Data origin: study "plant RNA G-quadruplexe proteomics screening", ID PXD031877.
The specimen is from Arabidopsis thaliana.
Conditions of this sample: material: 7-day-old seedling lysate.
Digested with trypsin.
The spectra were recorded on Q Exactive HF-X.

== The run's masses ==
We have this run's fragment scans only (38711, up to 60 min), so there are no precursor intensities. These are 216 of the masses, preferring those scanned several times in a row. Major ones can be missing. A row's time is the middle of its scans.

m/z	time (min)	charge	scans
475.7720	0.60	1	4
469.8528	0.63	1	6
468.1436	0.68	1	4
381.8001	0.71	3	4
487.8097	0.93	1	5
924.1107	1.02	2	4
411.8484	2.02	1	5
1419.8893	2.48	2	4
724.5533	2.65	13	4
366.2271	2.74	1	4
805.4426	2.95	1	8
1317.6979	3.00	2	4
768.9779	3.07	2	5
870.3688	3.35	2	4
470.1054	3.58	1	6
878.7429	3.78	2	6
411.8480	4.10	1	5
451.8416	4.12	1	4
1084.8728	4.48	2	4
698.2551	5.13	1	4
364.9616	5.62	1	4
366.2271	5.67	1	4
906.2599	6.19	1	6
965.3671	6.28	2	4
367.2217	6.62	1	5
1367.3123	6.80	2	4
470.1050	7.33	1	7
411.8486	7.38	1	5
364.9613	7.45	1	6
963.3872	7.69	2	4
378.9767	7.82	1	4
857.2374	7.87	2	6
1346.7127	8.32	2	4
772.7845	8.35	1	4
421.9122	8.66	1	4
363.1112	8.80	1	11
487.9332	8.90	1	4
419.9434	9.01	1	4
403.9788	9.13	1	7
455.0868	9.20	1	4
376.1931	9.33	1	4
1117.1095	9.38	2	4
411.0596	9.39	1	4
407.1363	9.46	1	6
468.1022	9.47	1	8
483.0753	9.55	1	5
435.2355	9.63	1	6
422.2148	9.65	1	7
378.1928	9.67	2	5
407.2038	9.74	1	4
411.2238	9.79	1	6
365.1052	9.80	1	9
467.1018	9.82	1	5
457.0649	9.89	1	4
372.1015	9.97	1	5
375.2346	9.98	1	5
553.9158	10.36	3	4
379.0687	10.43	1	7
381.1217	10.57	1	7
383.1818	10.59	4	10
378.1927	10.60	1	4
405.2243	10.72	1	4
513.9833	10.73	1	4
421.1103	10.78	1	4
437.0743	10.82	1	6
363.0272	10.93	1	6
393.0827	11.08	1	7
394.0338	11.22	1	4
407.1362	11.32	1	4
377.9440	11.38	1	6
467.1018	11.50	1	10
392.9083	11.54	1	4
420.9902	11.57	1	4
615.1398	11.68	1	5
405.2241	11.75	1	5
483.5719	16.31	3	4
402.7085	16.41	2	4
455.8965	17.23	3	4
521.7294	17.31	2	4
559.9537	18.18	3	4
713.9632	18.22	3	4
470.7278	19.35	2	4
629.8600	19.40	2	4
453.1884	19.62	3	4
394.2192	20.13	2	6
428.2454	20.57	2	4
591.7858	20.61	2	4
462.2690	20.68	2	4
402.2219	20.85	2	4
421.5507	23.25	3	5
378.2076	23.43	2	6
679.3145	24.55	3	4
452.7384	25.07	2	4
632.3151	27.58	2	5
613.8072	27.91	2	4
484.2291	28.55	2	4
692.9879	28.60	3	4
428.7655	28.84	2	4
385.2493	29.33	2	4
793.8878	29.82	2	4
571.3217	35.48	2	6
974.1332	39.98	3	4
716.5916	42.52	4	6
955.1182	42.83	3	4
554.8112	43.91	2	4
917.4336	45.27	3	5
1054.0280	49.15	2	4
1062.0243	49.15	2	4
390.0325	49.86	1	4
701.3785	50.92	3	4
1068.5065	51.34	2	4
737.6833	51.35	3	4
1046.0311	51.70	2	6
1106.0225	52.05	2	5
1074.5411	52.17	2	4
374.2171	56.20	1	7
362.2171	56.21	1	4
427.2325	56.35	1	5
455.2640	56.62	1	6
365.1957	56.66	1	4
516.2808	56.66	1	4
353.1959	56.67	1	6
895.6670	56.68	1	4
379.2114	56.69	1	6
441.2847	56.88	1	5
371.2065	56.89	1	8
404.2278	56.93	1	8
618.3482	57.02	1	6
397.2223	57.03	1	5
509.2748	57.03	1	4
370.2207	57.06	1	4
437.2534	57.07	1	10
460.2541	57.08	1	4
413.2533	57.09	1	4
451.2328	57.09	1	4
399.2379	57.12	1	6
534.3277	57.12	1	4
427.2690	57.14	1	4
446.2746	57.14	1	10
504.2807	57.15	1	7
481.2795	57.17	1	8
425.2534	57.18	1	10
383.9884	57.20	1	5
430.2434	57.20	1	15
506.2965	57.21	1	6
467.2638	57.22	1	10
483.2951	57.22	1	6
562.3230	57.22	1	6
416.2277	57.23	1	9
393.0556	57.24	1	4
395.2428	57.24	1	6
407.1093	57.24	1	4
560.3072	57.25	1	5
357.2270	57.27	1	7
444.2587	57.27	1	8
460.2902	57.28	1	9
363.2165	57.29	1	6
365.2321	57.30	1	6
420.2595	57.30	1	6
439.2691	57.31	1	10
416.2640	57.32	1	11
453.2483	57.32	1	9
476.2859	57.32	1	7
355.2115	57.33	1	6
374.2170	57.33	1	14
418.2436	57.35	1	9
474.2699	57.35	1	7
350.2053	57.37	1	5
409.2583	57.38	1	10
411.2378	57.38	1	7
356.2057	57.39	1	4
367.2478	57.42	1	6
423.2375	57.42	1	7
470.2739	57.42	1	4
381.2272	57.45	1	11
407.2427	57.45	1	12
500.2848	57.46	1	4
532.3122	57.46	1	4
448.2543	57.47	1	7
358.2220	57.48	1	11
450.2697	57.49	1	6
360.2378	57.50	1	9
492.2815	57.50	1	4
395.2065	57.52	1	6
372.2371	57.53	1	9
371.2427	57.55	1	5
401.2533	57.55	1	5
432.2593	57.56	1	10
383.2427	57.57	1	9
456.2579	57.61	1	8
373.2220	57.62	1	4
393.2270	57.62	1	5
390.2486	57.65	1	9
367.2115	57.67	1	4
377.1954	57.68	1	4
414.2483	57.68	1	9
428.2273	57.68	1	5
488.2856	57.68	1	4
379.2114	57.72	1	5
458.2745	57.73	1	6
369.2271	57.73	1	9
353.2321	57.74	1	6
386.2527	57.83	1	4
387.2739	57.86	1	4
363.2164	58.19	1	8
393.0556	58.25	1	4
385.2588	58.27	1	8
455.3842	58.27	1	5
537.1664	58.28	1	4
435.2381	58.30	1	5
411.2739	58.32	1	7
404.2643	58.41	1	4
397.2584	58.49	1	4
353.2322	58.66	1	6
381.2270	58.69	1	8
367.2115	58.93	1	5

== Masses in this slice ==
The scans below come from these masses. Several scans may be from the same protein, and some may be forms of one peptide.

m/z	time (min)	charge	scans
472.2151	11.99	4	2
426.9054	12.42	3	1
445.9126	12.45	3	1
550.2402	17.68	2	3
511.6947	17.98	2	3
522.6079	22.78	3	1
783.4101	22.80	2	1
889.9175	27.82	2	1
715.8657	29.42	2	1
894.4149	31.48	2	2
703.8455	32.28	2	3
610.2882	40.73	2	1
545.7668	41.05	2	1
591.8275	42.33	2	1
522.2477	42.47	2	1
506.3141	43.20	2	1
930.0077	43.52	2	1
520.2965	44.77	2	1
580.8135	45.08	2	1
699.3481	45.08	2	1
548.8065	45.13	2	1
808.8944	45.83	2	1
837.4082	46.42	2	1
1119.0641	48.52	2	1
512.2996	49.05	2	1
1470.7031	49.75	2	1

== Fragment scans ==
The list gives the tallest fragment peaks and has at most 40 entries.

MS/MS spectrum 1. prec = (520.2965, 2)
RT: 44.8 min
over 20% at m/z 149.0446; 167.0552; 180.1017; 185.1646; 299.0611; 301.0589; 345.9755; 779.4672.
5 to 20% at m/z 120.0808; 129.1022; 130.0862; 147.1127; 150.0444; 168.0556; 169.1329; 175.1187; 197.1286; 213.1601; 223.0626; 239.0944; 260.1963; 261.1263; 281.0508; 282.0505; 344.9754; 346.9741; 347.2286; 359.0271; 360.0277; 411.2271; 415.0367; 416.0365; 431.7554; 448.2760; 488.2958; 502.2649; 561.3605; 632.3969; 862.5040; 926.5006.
Likeliest peptide: IM[Oxidation]FALTSIK [0.99]
Peak identities: y7 779.47 | b2 261.13 | y1 147.11 | y6 632.40 | b2-CH4SO 197.13 | y4 448.28 | y3 347.23 | y8-CH4SO 862.50 | y1-H2O 129.10 | imm. F 120.08 | y1-NH3 130.09 | y5 561.36 | precursor-CH4SO²⁺ 488.30 | y8 926.50 | y2 260.20

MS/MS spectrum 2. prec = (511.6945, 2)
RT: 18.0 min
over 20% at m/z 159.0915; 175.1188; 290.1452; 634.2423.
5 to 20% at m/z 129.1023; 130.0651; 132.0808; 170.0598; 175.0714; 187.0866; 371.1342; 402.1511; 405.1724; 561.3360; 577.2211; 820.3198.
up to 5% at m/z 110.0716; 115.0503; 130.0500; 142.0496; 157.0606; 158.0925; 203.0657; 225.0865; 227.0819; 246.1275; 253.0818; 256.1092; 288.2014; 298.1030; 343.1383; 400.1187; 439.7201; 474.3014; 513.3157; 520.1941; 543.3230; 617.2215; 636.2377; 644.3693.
Likeliest peptide: DSWGGDDDR [0.99]
Peak identities: imm. W 159.09 | y6 634.24 | y2 290.15 | y1 175.12 | y5 577.22 | y7-NH3²⁺ 402.15 | a2 175.07 | y3 405.17 | y7 820.32 | b3-H2O 371.13 | b2 203.07 | y6-NH3 617.22 | y1-NH3 158.09 | y4 520.19 | internal-GG 115.05

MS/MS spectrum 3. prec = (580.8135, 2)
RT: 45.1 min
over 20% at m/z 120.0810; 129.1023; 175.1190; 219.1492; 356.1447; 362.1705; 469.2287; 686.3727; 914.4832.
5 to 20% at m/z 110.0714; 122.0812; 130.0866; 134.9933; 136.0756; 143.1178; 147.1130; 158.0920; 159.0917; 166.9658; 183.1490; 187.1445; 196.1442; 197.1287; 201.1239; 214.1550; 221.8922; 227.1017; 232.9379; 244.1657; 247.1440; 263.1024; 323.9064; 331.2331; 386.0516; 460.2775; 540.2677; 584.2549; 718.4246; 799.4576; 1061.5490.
Likeliest peptide: VFDLPEEIAK [0.99]
Peak identities: imm. F 120.08 | a2 219.15 | y6 686.37 | b3 362.17 | internal-PEE 356.14 | y8 914.48 | y1-H2O 129.10 | internal-LPEE 469.23 | b2 247.14 | y1 147.11 | y7 799.46 | y1-NH3 130.09 | internal-PE 227.10 | internal-FD 263.10 | y4 460.28 | y3 331.23 | y2-NH3 201.12 | internal-PEEIA 540.27 | y9 1061.55

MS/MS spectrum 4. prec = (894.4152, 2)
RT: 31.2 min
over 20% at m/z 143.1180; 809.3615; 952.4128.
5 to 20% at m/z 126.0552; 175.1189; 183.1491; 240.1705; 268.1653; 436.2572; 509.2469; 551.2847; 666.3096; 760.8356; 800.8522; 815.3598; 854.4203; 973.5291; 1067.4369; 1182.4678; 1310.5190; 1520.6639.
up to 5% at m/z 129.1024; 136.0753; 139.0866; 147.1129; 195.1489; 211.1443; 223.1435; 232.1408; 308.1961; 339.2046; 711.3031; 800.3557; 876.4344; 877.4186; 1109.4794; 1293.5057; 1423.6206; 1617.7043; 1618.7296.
Likeliest peptide: [Carbamidomethyl]-LPPLQDDGPSSDNYGR [0.85]
Peak identities: y15²⁺ 809.36 | a1 143.12 | y9 952.41 | y14 1520.66 | y4 509.25 | a2 240.17 | internal-PPLQDD 666.31 | y11 1182.47 | y10 1067.44 | y14²⁺ 760.84 | b2 268.17 | y1 175.12 | internal-PPLQD 551.28 | y15-NH3²⁺ 800.85 | internal-PL-CO 183.15 | internal-PPLQ 436.26 | y12 1310.52 | internal-PPL 308.20 | internal-PL 211.14 | y2 232.14 | y15-H2O²⁺ 800.36 | y13 1423.62 | internal-PLQ 339.20 | imm. Y 136.08 | y6 711.30 | y15 1617.70 | y12-NH3 1293.51

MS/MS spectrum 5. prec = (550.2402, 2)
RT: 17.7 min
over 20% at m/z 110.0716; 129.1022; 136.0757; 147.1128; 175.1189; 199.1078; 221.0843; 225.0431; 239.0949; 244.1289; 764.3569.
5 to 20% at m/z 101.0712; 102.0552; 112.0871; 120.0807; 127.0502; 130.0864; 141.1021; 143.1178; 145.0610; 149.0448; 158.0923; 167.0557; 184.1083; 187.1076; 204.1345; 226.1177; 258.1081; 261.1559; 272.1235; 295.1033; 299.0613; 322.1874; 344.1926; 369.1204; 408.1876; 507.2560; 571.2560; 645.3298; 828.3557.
Likeliest peptide: [Carbamidomethyl]-DVDAAYM[Oxidation]NK [0.65]; else D[Carbamidomethyl]VDAAYM[Oxidation]NK [0.05]
Peak identities under the best match: a2 244.13 | y1-H2O 129.10 | imm. Y 136.08 | y7-CH4SO 764.36 | y1 147.11 | a1 145.06 | y1-NH3 130.09 | y7 828.36 | y2 261.16 | y3 408.19 | b2 272.12 | y4 571.26 | internal-DAA 258.11 | y3-CH4SO 344.19 | y4-CH4SO 507.26

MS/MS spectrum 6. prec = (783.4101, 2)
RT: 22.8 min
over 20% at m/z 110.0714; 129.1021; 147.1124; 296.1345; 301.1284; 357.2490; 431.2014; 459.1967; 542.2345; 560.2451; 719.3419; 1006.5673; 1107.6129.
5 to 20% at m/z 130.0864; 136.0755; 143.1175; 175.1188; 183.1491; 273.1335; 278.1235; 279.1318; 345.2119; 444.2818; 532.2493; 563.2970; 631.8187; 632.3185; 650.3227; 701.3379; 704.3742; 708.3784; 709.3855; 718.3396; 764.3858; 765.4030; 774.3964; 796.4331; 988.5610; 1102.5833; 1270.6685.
Likeliest peptide: TGHYTPISAGHSPLK [0.99]
Peak identities: b3 296.13 | y10 1006.57 | imm. H 110.07 | y11 1107.61 | y3 357.25 | b4 459.20 | b5 560.25 | y1-H2O 129.10 | a4 431.20 | b5-H2O 542.23 | internal-HY 301.13 | y1 147.11 | y12 1270.67 | b3-H2O 278.12 | y4 444.28 | precursor-H2O²⁺ 774.40 | imm. Y 136.08 | y13²⁺ 704.37 | y8 796.43 | internal-HY-CO 273.13 | a5 532.25 | y1-NH3 130.09 | y10-H2O 988.56

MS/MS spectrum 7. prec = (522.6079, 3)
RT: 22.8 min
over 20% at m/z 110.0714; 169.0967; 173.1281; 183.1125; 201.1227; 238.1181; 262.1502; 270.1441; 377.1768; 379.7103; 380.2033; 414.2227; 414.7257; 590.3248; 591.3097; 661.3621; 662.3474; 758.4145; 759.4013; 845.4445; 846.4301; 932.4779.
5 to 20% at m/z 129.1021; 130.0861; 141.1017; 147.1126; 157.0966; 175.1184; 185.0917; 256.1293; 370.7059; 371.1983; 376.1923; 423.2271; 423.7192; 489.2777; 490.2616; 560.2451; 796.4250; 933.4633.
The same neutral mass as scan 6, in a different charge state and at about the same time. The peaks in common include that scan's b5, y1 and y8.
Likeliest peptide: TGHYTPISAGHSPLK [0.60]
Peak identities: imm. H 110.07 | y1 147.11 | y1-H2O 129.10 | y8 796.43 | y1-NH3 130.09 | b5 560.25

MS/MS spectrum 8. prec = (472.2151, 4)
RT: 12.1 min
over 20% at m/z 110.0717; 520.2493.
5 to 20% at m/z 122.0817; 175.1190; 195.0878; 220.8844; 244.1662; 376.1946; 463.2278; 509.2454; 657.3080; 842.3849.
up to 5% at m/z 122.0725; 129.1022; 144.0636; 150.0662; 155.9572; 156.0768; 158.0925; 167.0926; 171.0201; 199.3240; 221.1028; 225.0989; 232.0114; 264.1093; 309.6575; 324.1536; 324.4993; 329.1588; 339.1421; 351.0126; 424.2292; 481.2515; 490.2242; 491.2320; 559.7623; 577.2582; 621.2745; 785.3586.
Likeliest peptide: HGSGLGHSSSHGQHGSGSGR [0.99]
Peak identities: imm. H 110.07 | y6 520.25 | b6 509.25 | b2 195.09 | y5 463.23 | y9 842.38 | y7 657.31 | y4 376.19 | y1 175.12 | a2 167.09 | y7²⁺ 329.16 | internal-HS 225.10 | b6-H2O 491.23 | a6 481.25 | y10²⁺ 490.22 | y12²⁺ 577.26 | b3-H2O 264.11 | b4 339.14 | y1-NH3 158.09 | y8 785.36

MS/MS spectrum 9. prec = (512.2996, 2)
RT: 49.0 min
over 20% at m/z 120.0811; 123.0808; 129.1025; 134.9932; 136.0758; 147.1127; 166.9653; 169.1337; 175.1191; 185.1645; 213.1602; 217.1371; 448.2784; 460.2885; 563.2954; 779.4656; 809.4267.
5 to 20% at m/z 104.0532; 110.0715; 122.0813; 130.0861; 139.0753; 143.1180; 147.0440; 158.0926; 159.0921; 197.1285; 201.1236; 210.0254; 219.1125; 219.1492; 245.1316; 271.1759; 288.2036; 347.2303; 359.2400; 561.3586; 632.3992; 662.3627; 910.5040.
Against scan 1, the neutral mass is about 15.99 Da lighter. Recurring here: that scan's y1, y3, y4, y5, y6 and y7. Moved by the same mass: that scan's b2 to 245.13, y8 to 910.50.
Likeliest peptide: IMFALTSIK [0.99]
Peak identities: a2 217.14 | imm. F 120.08 | y7 779.47 | y1-H2O 129.10 | y1 147.11 | y4 448.28 | b2 245.13 | y6 632.40 | y1-NH3 130.09 | y8 910.50 | y3 347.23 | y5 561.36 | imm. M 104.05

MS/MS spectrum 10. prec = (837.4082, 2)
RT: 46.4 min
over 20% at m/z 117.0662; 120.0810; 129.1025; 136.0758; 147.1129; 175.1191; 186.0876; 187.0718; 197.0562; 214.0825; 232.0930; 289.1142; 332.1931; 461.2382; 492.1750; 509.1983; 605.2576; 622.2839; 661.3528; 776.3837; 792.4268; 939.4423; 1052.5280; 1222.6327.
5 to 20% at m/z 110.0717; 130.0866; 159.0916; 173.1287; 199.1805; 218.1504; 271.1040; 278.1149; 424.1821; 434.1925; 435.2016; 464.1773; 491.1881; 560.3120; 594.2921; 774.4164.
Likeliest peptide: [Carbamidomethyl]-SSGYGLIYDTVENAK [0.65]
Peak identities: b2-H2O 214.08 | y8 939.44 | imm. Y 136.08 | y9 1052.53 | b2 232.09 | internal-NA 186.09 | b5 509.20 | b3 289.11 | y11 1222.63 | y4 461.24 | a1 117.07 | y3 332.19 | y6 661.35 | y1-H2O 129.10 | y1 147.11 | y7 776.38 | b6 622.28 | b5-H2O 491.19 | internal-GYG 278.11 | a6 594.29 | y1-NH3 130.09 | y2 218.15 | b3-H2O 271.10

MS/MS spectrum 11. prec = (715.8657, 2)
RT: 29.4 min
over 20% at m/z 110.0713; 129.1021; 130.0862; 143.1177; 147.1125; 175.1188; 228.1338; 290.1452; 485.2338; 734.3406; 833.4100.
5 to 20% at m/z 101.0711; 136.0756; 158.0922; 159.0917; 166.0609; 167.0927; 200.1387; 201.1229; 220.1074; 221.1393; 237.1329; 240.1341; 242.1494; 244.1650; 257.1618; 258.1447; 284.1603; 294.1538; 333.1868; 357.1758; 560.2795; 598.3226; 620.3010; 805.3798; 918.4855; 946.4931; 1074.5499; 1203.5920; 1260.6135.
Likeliest peptide: [Carbamidomethyl]-LGEQLVNSAEGTR [0.85]
Peak identities: a1 143.12 | y1 175.12 | y7 734.34 | y8 833.41 | b2 228.13 | b4 485.23 | y9 946.49 | b3 357.18 | y12 1260.61 | y3 333.19 | y10 1074.55 | y6 620.30 | internal-QL 242.15 | b5 598.32 | imm. Q 101.07 | y1-NH3 158.09 | a2 200.14 | y11 1203.59

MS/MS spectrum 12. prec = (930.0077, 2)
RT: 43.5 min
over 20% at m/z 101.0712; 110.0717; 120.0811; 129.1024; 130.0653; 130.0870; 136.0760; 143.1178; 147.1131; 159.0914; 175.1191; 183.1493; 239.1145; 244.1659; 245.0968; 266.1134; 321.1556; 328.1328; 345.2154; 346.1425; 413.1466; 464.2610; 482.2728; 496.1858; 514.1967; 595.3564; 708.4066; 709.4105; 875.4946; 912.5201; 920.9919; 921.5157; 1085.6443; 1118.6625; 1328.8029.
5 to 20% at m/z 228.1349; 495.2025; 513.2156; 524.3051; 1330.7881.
Likeliest peptide: QGPM[Oxidation]TPLPDVVIIHTPK [0.90]
Peak identities: imm. H 110.07 | y12 1328.80 | y1-H2O 129.10 | y10 1118.66 | y2 244.17 | b4-NH3 413.15 | y1 147.11 | b3-NH3 266.11 | internal-PM[Oxidation]T-H2O 328.13 | b5-NH3 514.20 | internal-PM[Oxidation]T 346.14 | y3 345.22 | a1 101.07 | y4-H2O 464.26 | internal-PM[Oxidation] 245.10 | y4 482.27 | y1-NH3 130.09 | internal-HT 239.11 | y5 595.36 | b5-H2O 513.22 | internal-PDVVI 524.31

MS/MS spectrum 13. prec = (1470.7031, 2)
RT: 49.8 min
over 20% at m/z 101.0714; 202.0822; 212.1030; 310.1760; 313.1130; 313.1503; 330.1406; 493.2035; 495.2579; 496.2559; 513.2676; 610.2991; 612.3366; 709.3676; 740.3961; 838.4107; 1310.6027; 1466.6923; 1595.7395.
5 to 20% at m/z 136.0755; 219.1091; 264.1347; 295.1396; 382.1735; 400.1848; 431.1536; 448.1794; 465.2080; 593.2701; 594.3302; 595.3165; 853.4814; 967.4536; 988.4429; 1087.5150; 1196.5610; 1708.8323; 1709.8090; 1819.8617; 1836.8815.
Likeliest peptide: SNQYPNTSLVQIEGVNTQEEVNWYK [0.99]
Peak identities: b3 330.14 | y4 610.30 | imm. Q 101.07 | internal-PNT 313.15 | b4 493.20 | y10 1310.60 | y3 496.26 | y12 1466.69 | y2 310.18 | internal-PNTSLV 612.34 | y13 1595.74 | internal-PNTSL 513.27 | internal-PN 212.10 | y5 709.37 | b2 202.08 | b3-NH3 313.11 | y6 838.41 | internal-PNTS 400.18 | y7 967.45 | y9 1196.56 | internal-PNT-H2O 295.14 | y14 1708.83 | a4 465.21 | y15-NH3 1819.86 | y15 1836.88 | imm. Y 136.08 | b9-NH3 988.44 | y4-NH3 593.27 | b10-NH3 1087.52

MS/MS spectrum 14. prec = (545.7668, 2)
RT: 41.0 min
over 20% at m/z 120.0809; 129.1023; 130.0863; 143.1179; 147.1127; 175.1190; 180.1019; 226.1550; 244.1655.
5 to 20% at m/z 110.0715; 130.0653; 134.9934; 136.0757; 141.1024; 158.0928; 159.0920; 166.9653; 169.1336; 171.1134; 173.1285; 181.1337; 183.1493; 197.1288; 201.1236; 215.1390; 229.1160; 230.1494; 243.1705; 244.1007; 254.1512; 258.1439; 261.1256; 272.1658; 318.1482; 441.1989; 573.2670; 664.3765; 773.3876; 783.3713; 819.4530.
Likeliest peptide: [Carbamidomethyl]-IM[Oxidation]LDWDPK [0.90]
Peak identities: a1 143.12 | y2 244.17 | y1-NH3 130.09 | y1-H2O 129.10 | y2-H2O 226.16 | y1 147.11 | b2 318.15 | internal-LD-CO 201.12 | imm. W 159.09 | y6 773.39 | b2-CH4SO 254.15 | b1 171.11 | internal-LD 229.12 | internal-M[Oxidation]L 261.13 | b6-CH4SO 783.37

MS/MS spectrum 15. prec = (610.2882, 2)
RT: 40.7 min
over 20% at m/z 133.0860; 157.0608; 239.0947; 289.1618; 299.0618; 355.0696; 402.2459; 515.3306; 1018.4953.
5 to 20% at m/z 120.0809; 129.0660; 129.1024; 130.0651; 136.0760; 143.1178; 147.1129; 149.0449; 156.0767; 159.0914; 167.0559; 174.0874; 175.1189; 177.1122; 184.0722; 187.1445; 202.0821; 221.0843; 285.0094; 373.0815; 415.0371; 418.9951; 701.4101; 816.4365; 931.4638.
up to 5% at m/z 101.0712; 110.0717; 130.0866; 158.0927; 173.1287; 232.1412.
Likeliest peptide: [Carbamidomethyl]-GSSDDWLIGGR [0.70]
Peak identities: y3 289.16 | y4 402.25 | y5 515.33 | y9 1018.50 | y6 701.41 | imm. W 159.09 | y7 816.44 | y1 175.12 | b2 202.08 | y8 931.46 | a2 174.09 | b2-H2O 184.07 | y1-NH3 158.09 | y2 232.14

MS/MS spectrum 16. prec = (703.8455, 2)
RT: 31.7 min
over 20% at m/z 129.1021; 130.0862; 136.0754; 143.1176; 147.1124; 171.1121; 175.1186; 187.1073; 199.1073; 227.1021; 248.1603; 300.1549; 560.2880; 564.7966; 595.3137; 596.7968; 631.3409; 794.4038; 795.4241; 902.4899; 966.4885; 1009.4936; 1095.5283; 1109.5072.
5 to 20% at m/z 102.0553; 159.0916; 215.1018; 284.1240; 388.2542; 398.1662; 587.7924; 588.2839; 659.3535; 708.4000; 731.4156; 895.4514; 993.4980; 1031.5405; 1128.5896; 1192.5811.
Likeliest peptide: DVPEGNSLSM[Oxidation]ITK [0.99]
Peak identities: y11²⁺ 596.80 | a2 187.11 | internal-PE 227.10 | internal-PE-CO 199.11 | y1-H2O 129.10 | y9 966.49 | y11-CH4SO²⁺ 564.80 | y9-CH4SO 902.49 | y10 1095.53 | y1 147.11 | y2 248.16 | y5 595.31 | y1-NH3 130.09 | y7 795.42 | y11 1192.58 | y11-H2O²⁺ 587.79 | internal-PEG 284.12 | y11-NH3²⁺ 588.28 | y11-CH4SO 1128.59 | y6 708.40 | imm. E 102.06 | b2 215.10 | internal-PEGN 398.17

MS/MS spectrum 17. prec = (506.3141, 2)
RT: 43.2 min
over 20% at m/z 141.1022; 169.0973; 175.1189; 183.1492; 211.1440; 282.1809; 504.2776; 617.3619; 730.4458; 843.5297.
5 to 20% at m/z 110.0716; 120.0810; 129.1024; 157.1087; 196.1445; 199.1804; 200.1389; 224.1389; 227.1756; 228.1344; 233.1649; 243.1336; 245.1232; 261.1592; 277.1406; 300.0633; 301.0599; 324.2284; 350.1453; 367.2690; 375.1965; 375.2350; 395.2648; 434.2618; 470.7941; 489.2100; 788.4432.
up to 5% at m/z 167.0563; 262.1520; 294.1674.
Likeliest peptide: APIIIELSR [0.99]
Peak identities: y6 730.45 | y5 617.36 | b2 169.10 | y7 843.53 | a2 141.10 | internal-PI-CO 183.15 | internal-PI 211.14 | y4 504.28 | b3 282.18 | y1 175.12 | internal-II-CO 199.18 | internal-PII 324.23 | y3 375.24 | b4 395.26 | a4 367.27 | internal-II 227.18 | y8²⁺ 470.79 | y2-NH3 245.12 | y1-H2O 157.11 | internal-IE 243.13 | y2 262.15

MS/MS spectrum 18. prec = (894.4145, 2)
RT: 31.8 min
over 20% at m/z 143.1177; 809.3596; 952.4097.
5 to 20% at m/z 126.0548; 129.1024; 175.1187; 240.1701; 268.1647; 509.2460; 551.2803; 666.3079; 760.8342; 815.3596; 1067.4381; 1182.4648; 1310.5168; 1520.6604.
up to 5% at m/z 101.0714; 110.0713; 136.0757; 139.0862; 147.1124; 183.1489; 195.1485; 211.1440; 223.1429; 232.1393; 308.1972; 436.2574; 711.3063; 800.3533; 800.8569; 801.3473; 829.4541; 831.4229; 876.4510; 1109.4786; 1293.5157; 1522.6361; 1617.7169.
The same precursor as scan 4. Recurring here: that scan's y9, y10, y11, y12, y14, y14²⁺, y15 and y15²⁺.
Likeliest peptide: [Carbamidomethyl]-LPPLQDDGPSSDNYGR [0.85]
Peak identities: y15²⁺ 809.36 | a1 143.12 | y9 952.41 | y14 1520.66 | y4 509.25 | a2 240.17 | internal-PPLQDD 666.31 | y1 175.12 | y11 1182.46 | y14²⁺ 760.83 | y10 1067.44 | b2 268.16 | y12 1310.52 | internal-PPLQD 551.28 | internal-PPLQ 436.26 | y15-H2O²⁺ M+1 800.86 | imm. Y 136.08 | internal-PL-CO 183.15 | internal-PPL 308.20 | y2 232.14 | internal-PL 211.14 | y6 711.31 | y15-H2O²⁺ 800.35 | y15 1617.72 | imm. Q 101.07

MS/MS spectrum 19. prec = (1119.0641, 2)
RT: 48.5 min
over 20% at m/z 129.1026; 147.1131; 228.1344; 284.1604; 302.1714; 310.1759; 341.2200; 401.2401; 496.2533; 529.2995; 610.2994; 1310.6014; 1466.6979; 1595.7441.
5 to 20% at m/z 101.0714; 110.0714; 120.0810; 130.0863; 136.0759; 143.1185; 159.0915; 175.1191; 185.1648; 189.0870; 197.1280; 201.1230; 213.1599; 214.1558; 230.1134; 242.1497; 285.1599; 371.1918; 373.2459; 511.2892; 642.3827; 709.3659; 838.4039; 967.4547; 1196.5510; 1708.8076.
Compared with scan 13, this peptide measures about 703.28 Da lighter. Shared peaks include scan 13's y5, y6, y7, y9, y10, y12, y13 and y14.
Likeliest peptide: TSLVQIEGVNTQEEVNWYK [0.99]
Peak identities: b3-H2O 284.16 | b3 302.17 | y4 610.30 | internal-VQ 228.13 | y10 1310.60 | y12 1466.70 | b4 401.24 | y13 1595.74 | y1-H2O 129.10 | y2 310.18 | y1 147.11 | b5 529.30 | internal-LVQ 341.22 | y3 496.25 | y5 709.37 | a4 373.25 | imm. W 159.09 | imm. Y 136.08 | y6 838.40 | y7 967.45 | b5-H2O 511.29 | imm. Q 101.07 | internal-SL 201.12 | y14 1708.81 | b2 189.09 | internal-QI 242.15 | y9 1196.55 | internal-LV-CO 185.16 | internal-TQ 230.11 | b6 642.38 | y1-NH3 130.09 | internal-QIE 371.19 | internal-LV 213.16 | internal-QI-CO 214.16

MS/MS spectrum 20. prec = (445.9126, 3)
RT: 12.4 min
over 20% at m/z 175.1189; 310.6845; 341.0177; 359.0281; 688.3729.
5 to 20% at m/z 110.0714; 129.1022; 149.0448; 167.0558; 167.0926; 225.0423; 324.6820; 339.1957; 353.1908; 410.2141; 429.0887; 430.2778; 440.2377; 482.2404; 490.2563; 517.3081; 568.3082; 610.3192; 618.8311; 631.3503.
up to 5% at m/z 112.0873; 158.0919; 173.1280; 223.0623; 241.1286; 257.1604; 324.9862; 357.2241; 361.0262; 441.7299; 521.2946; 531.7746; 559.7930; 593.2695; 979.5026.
Likeliest peptide: VTRPH[Carbamidomethyl]GNSGVVR [0.90]
Peak identities: y7 688.37 | y1 175.12 | y11²⁺ 618.83 | b5²⁺ 324.68 | y5 517.31 | y11-NH3²⁺ 610.32 | imm. H 110.07 | b7²⁺ 410.21 | precursor-NH3³⁺ 440.24 | b9²⁺ 482.24 | y4 430.28 | y6 631.35 | y10²⁺ 568.31 | y9²⁺ 490.26 | b6²⁺ 353.19 | y1-NH3 158.09 | imm. R-NH3 112.09 | b3 357.22 | a2 173.13 | y8²⁺ 441.73 | b10²⁺ 531.77 | y2-NH3 257.16 | y9 979.50 | y10-NH3²⁺ 559.79

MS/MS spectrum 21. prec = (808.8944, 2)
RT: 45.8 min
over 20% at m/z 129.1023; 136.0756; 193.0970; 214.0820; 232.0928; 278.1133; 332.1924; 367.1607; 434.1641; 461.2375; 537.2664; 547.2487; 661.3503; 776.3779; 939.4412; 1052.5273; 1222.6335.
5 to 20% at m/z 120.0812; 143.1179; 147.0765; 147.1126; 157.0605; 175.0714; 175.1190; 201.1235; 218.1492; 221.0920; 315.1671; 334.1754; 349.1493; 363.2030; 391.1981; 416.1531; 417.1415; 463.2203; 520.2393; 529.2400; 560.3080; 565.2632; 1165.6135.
Likeliest peptide: SSGYGLIYDTVENAK [0.99]
Peak identities: imm. Y 136.08 | y8 939.44 | y9 1052.53 | b3-H2O 214.08 | y4 461.24 | y11 1222.63 | y3 332.19 | y7 776.38 | y6 661.35 | internal-GY-CO 193.10 | b6-H2O 547.25 | internal-GYG 278.11 | a6 537.27 | b3 232.09 | y1-H2O 129.10 | b5-H2O 434.16 | b6 565.26 | internal-GY 221.09 | b2 175.07 | y1 147.11 | b2-H2O 157.06 | y5 560.31 | y3-NH3 315.17 | internal-GYGL 391.20 | y2 218.15 | y10 1165.61 | a2 147.08 | internal-YGL 334.18 | y2-NH3 201.12

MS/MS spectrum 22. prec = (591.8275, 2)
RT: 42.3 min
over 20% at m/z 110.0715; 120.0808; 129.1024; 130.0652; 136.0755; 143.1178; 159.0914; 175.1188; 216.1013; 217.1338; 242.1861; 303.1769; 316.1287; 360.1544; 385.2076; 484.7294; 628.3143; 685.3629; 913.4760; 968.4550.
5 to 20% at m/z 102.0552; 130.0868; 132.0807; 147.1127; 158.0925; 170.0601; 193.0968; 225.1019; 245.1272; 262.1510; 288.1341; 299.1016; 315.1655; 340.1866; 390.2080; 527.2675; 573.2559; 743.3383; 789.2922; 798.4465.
Likeliest peptide: [Carbamidomethyl]-LVDLPGLDQR [0.70]
Peak identities: a1 143.12 | a2 242.19 | y1 175.12 | y6 685.36 | y2 303.18 | b3 385.21 | y8 913.48 | y7 798.45 | y1-NH3 158.09

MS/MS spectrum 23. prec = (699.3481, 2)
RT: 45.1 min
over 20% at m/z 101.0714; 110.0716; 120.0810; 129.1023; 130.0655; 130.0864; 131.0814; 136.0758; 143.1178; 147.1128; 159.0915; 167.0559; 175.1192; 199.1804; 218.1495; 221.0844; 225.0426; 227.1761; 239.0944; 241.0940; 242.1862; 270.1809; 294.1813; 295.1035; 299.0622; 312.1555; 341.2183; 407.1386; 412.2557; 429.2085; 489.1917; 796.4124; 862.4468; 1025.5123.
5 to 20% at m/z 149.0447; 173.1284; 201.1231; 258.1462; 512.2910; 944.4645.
Likeliest peptide: [Carbamidomethyl]-TSDQIHFFFAK [0.65]; else TSD[Carbamidomethyl]QIHFFFAK [0.05]
Peak identities under the best match: y1-H2O 129.10 | y1 147.11 | imm. F 120.08 | y1-NH3 130.09 | a1 131.08 | imm. H 110.07 | y6 796.41 | y2 218.15 | imm. Q 101.07 | b4 489.19 | y2-NH3 201.12 | y4 512.29

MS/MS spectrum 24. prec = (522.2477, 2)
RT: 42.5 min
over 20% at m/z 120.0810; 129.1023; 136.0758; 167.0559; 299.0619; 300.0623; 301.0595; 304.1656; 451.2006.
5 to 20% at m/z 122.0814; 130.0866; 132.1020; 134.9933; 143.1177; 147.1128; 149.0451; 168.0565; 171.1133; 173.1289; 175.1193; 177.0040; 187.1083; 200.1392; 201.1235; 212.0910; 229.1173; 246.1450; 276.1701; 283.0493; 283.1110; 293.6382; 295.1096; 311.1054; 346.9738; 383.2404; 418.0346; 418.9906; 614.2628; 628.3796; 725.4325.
Likeliest peptide: [Carbamidomethyl]-VFM[Oxidation]YPSNI [0.75]
Peak identities: b3 451.20 | a1 129.10 | imm. F 120.08 | imm. Y 136.08 | b2 304.17 | a2 276.17 | b4 614.26 | y1 132.10 | internal-M[Oxidation]Y-CO 283.11 | y2-NH3 229.12 | internal-M[Oxidation]Y 311.11 | internal-FM[Oxidation] 295.11 | y2 246.15

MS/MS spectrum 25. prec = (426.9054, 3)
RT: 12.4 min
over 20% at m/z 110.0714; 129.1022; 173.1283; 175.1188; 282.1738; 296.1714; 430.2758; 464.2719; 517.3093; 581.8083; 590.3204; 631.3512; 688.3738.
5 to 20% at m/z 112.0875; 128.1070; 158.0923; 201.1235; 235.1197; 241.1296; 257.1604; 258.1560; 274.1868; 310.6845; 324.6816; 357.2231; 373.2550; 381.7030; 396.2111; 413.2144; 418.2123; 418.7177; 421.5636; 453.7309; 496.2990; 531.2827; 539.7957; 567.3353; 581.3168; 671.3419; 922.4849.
Against scan 20, this peptide measures about 57.02 Da lighter. Shared peaks include that scan's b3, y1, y4, y5, y6 and y7. Shifted by that mass, divided by the ion's charge: that scan's b5²⁺ to 296.17, b6²⁺ to 324.68, b7²⁺ to 381.70, b9²⁺ to 453.73, y9 to 922.48.
Likeliest peptide: VTRPHGNSGVVR [0.99]
Peak identities: y11²⁺ 590.32 | y1 175.12 | y7 688.37 | y5 517.31 | imm. H 110.07 | y11-NH3²⁺ 581.81 | y4 430.28 | b5²⁺ 296.17 | y6 631.35 | a2 173.13 | b6²⁺ 324.68 | y10²⁺ 539.80 | y2 274.19 | y9 922.48 | b3 357.22 | y2-NH3 257.16 | b7²⁺ 381.70 | y10-NH3²⁺ 531.28 | y1-NH3 158.09 | internal-TR 258.16 | internal-PH 235.12 | b2 201.12 | y7-NH3 671.34 | y11-H2O²⁺ 581.32 | y3 373.26 | b9²⁺ 453.73 | imm. R-NH3 112.09

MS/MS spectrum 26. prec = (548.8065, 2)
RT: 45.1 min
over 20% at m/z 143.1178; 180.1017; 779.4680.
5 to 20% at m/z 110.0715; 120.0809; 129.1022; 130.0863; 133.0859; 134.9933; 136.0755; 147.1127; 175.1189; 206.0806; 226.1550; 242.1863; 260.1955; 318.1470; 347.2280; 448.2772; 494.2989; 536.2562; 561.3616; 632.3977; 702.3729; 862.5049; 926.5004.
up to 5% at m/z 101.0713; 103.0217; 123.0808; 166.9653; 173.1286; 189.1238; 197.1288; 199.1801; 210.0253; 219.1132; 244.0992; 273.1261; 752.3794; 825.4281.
Compared with scan 1, the neutral mass is about 57.02 Da heavier. Shared peaks include that scan's y1, y2, y3, y4, y5, y6, y7 and y8. Moved by the same mass: scan 1's b2 to 318.15.
Likeliest peptide: [Carbamidomethyl]-IM[Oxidation]FALTSIK [0.90]
Peak identities: a1 143.12 | y7 779.47 | imm. F 120.08 | y1 147.11 | y1-H2O 129.10 | y8-CH4SO 862.50 | y1-NH3 130.09 | y2-H2O 242.19 | y4 448.28 | y8 926.50 | y6 632.40 | y3 347.23 | b2 318.15 | y5 561.36 | y2 260.20 | b4 536.26 | internal-FA 219.11

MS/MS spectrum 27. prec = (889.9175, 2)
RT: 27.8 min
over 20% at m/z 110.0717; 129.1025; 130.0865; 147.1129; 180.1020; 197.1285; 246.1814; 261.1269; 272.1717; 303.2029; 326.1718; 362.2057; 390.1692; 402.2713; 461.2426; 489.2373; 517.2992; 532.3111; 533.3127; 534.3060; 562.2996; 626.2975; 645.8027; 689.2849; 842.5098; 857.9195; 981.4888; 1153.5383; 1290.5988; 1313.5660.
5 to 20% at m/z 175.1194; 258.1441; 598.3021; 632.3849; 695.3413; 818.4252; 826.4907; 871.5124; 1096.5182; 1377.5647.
Likeliest peptide: LM[Oxidation]EVHGDYTAEDVGVK [0.99]
Peak identities: y4 402.27 | precursor-CH4SO²⁺ 857.92 | y11 1153.54 | b3 390.17 | y1 147.11 | y12²⁺ 645.80 | y3 303.20 | y12 1290.60 | b2 261.13 | y1-H2O 129.10 | imm. H 110.07 | y1-NH3 130.09 | b3-CH4SO 326.17 | b5-CH4SO 562.30 | y5 517.30 | b5 626.30 | b2-CH4SO 197.13 | y2 246.18 | b4 489.24 | b12²⁺ 689.28 | y9 981.49 | b12-CH4SO 1313.57 | a4 461.24 | b12 1377.56 | a5 598.30 | y13²⁺ 695.34 | y8 818.43 | y10 1096.52

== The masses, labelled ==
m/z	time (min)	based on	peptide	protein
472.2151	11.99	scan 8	HGSGLGHSSSHGQHGSGSGR	-
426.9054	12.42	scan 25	VTRPHGNSGVVR	RPL35AC (or a close relative)
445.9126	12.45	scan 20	VTRPH[Carbamidomethyl]GNSGVVR	RPL35AC (or a close relative)
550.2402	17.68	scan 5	[Carbamidomethyl]-DVDAAYM[Oxidation]NK (uncertain)	-
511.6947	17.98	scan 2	DSWGGDDDR	RH3
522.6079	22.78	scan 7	TGHYTPISAGHSPLK (uncertain)	CBF5, if the peptide is right
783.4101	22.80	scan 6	TGHYTPISAGHSPLK	CBF5
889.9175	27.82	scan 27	LM[Oxidation]EVHGDYTAEDVGVK	RPS3AB
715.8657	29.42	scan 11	[Carbamidomethyl]-LGEQLVNSAEGTR	DRP2A
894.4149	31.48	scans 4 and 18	[Carbamidomethyl]-LPPLQDDGPSSDNYGR	RH3
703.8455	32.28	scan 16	DVPEGNSLSM[Oxidation]ITK	RH3
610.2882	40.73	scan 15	[Carbamidomethyl]-GSSDDWLIGGR (uncertain)	RH3, if the peptide is right
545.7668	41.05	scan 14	[Carbamidomethyl]-IM[Oxidation]LDWDPK	RPS3C
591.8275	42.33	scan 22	[Carbamidomethyl]-LVDLPGLDQR (uncertain)	DRP2A, if the peptide is right
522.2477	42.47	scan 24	[Carbamidomethyl]-VFM[Oxidation]YPSNI (uncertain)	RPL35AC (or a close relative), if the peptide is right
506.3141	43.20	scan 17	APIIIELSR	DRP2A
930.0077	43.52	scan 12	QGPM[Oxidation]TPLPDVVIIHTPK	RPS3C
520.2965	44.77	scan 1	IM[Oxidation]FALTSIK	RPS18A
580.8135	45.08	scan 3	VFDLPEEIAK	RH3
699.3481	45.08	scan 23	[Carbamidomethyl]-TSDQIHFFFAK (uncertain)	-
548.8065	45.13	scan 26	[Carbamidomethyl]-IM[Oxidation]FALTSIK	RPS18A
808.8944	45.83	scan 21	SSGYGLIYDTVENAK	RPS24B
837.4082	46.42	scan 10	[Carbamidomethyl]-SSGYGLIYDTVENAK (uncertain)	RPS24B, if the peptide is right
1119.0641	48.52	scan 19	TSLVQIEGVNTQEEVNWYK	RPL35AC (or a close relative)
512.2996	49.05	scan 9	IMFALTSIK	RPS18A
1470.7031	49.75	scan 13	SNQYPNTSLVQIEGVNTQEEVNWYK	RPL35AC (or a close relative)

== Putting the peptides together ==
- Scans 2, 3, 4, 16 and 18: 4 peptides of DEAD-box ATP-dependent RNA helicase 3, chloroplastic (RH3, Q8L7S8). These scans cover residues 600-609, 615-643 and 672-680 of its 748 residues. Scan 15 may belong here too.
- Scans 11 and 17: 2 peptides of Dynamin-2A (DRP2A, Q9SE83). These scans cover residues 74-82 and 323-335 of its 914 residues. Scan 22 may belong here too.
- Scans 12 and 14: 2 peptides of Small ribosomal subunit protein uS3x (RPS3C, Q9FJA6). These scans cover residues 188-195 and 198-214 of its 248 residues.
- Scans 13, 19, 20 and 25: 3 peptides of Large ribosomal subunit protein eL33y (RPL35AC, Q9C912). These scans cover residues 26-50 and 76-87 of its 112 residues. Each could also come from a close relative. Scan 24 may belong here too.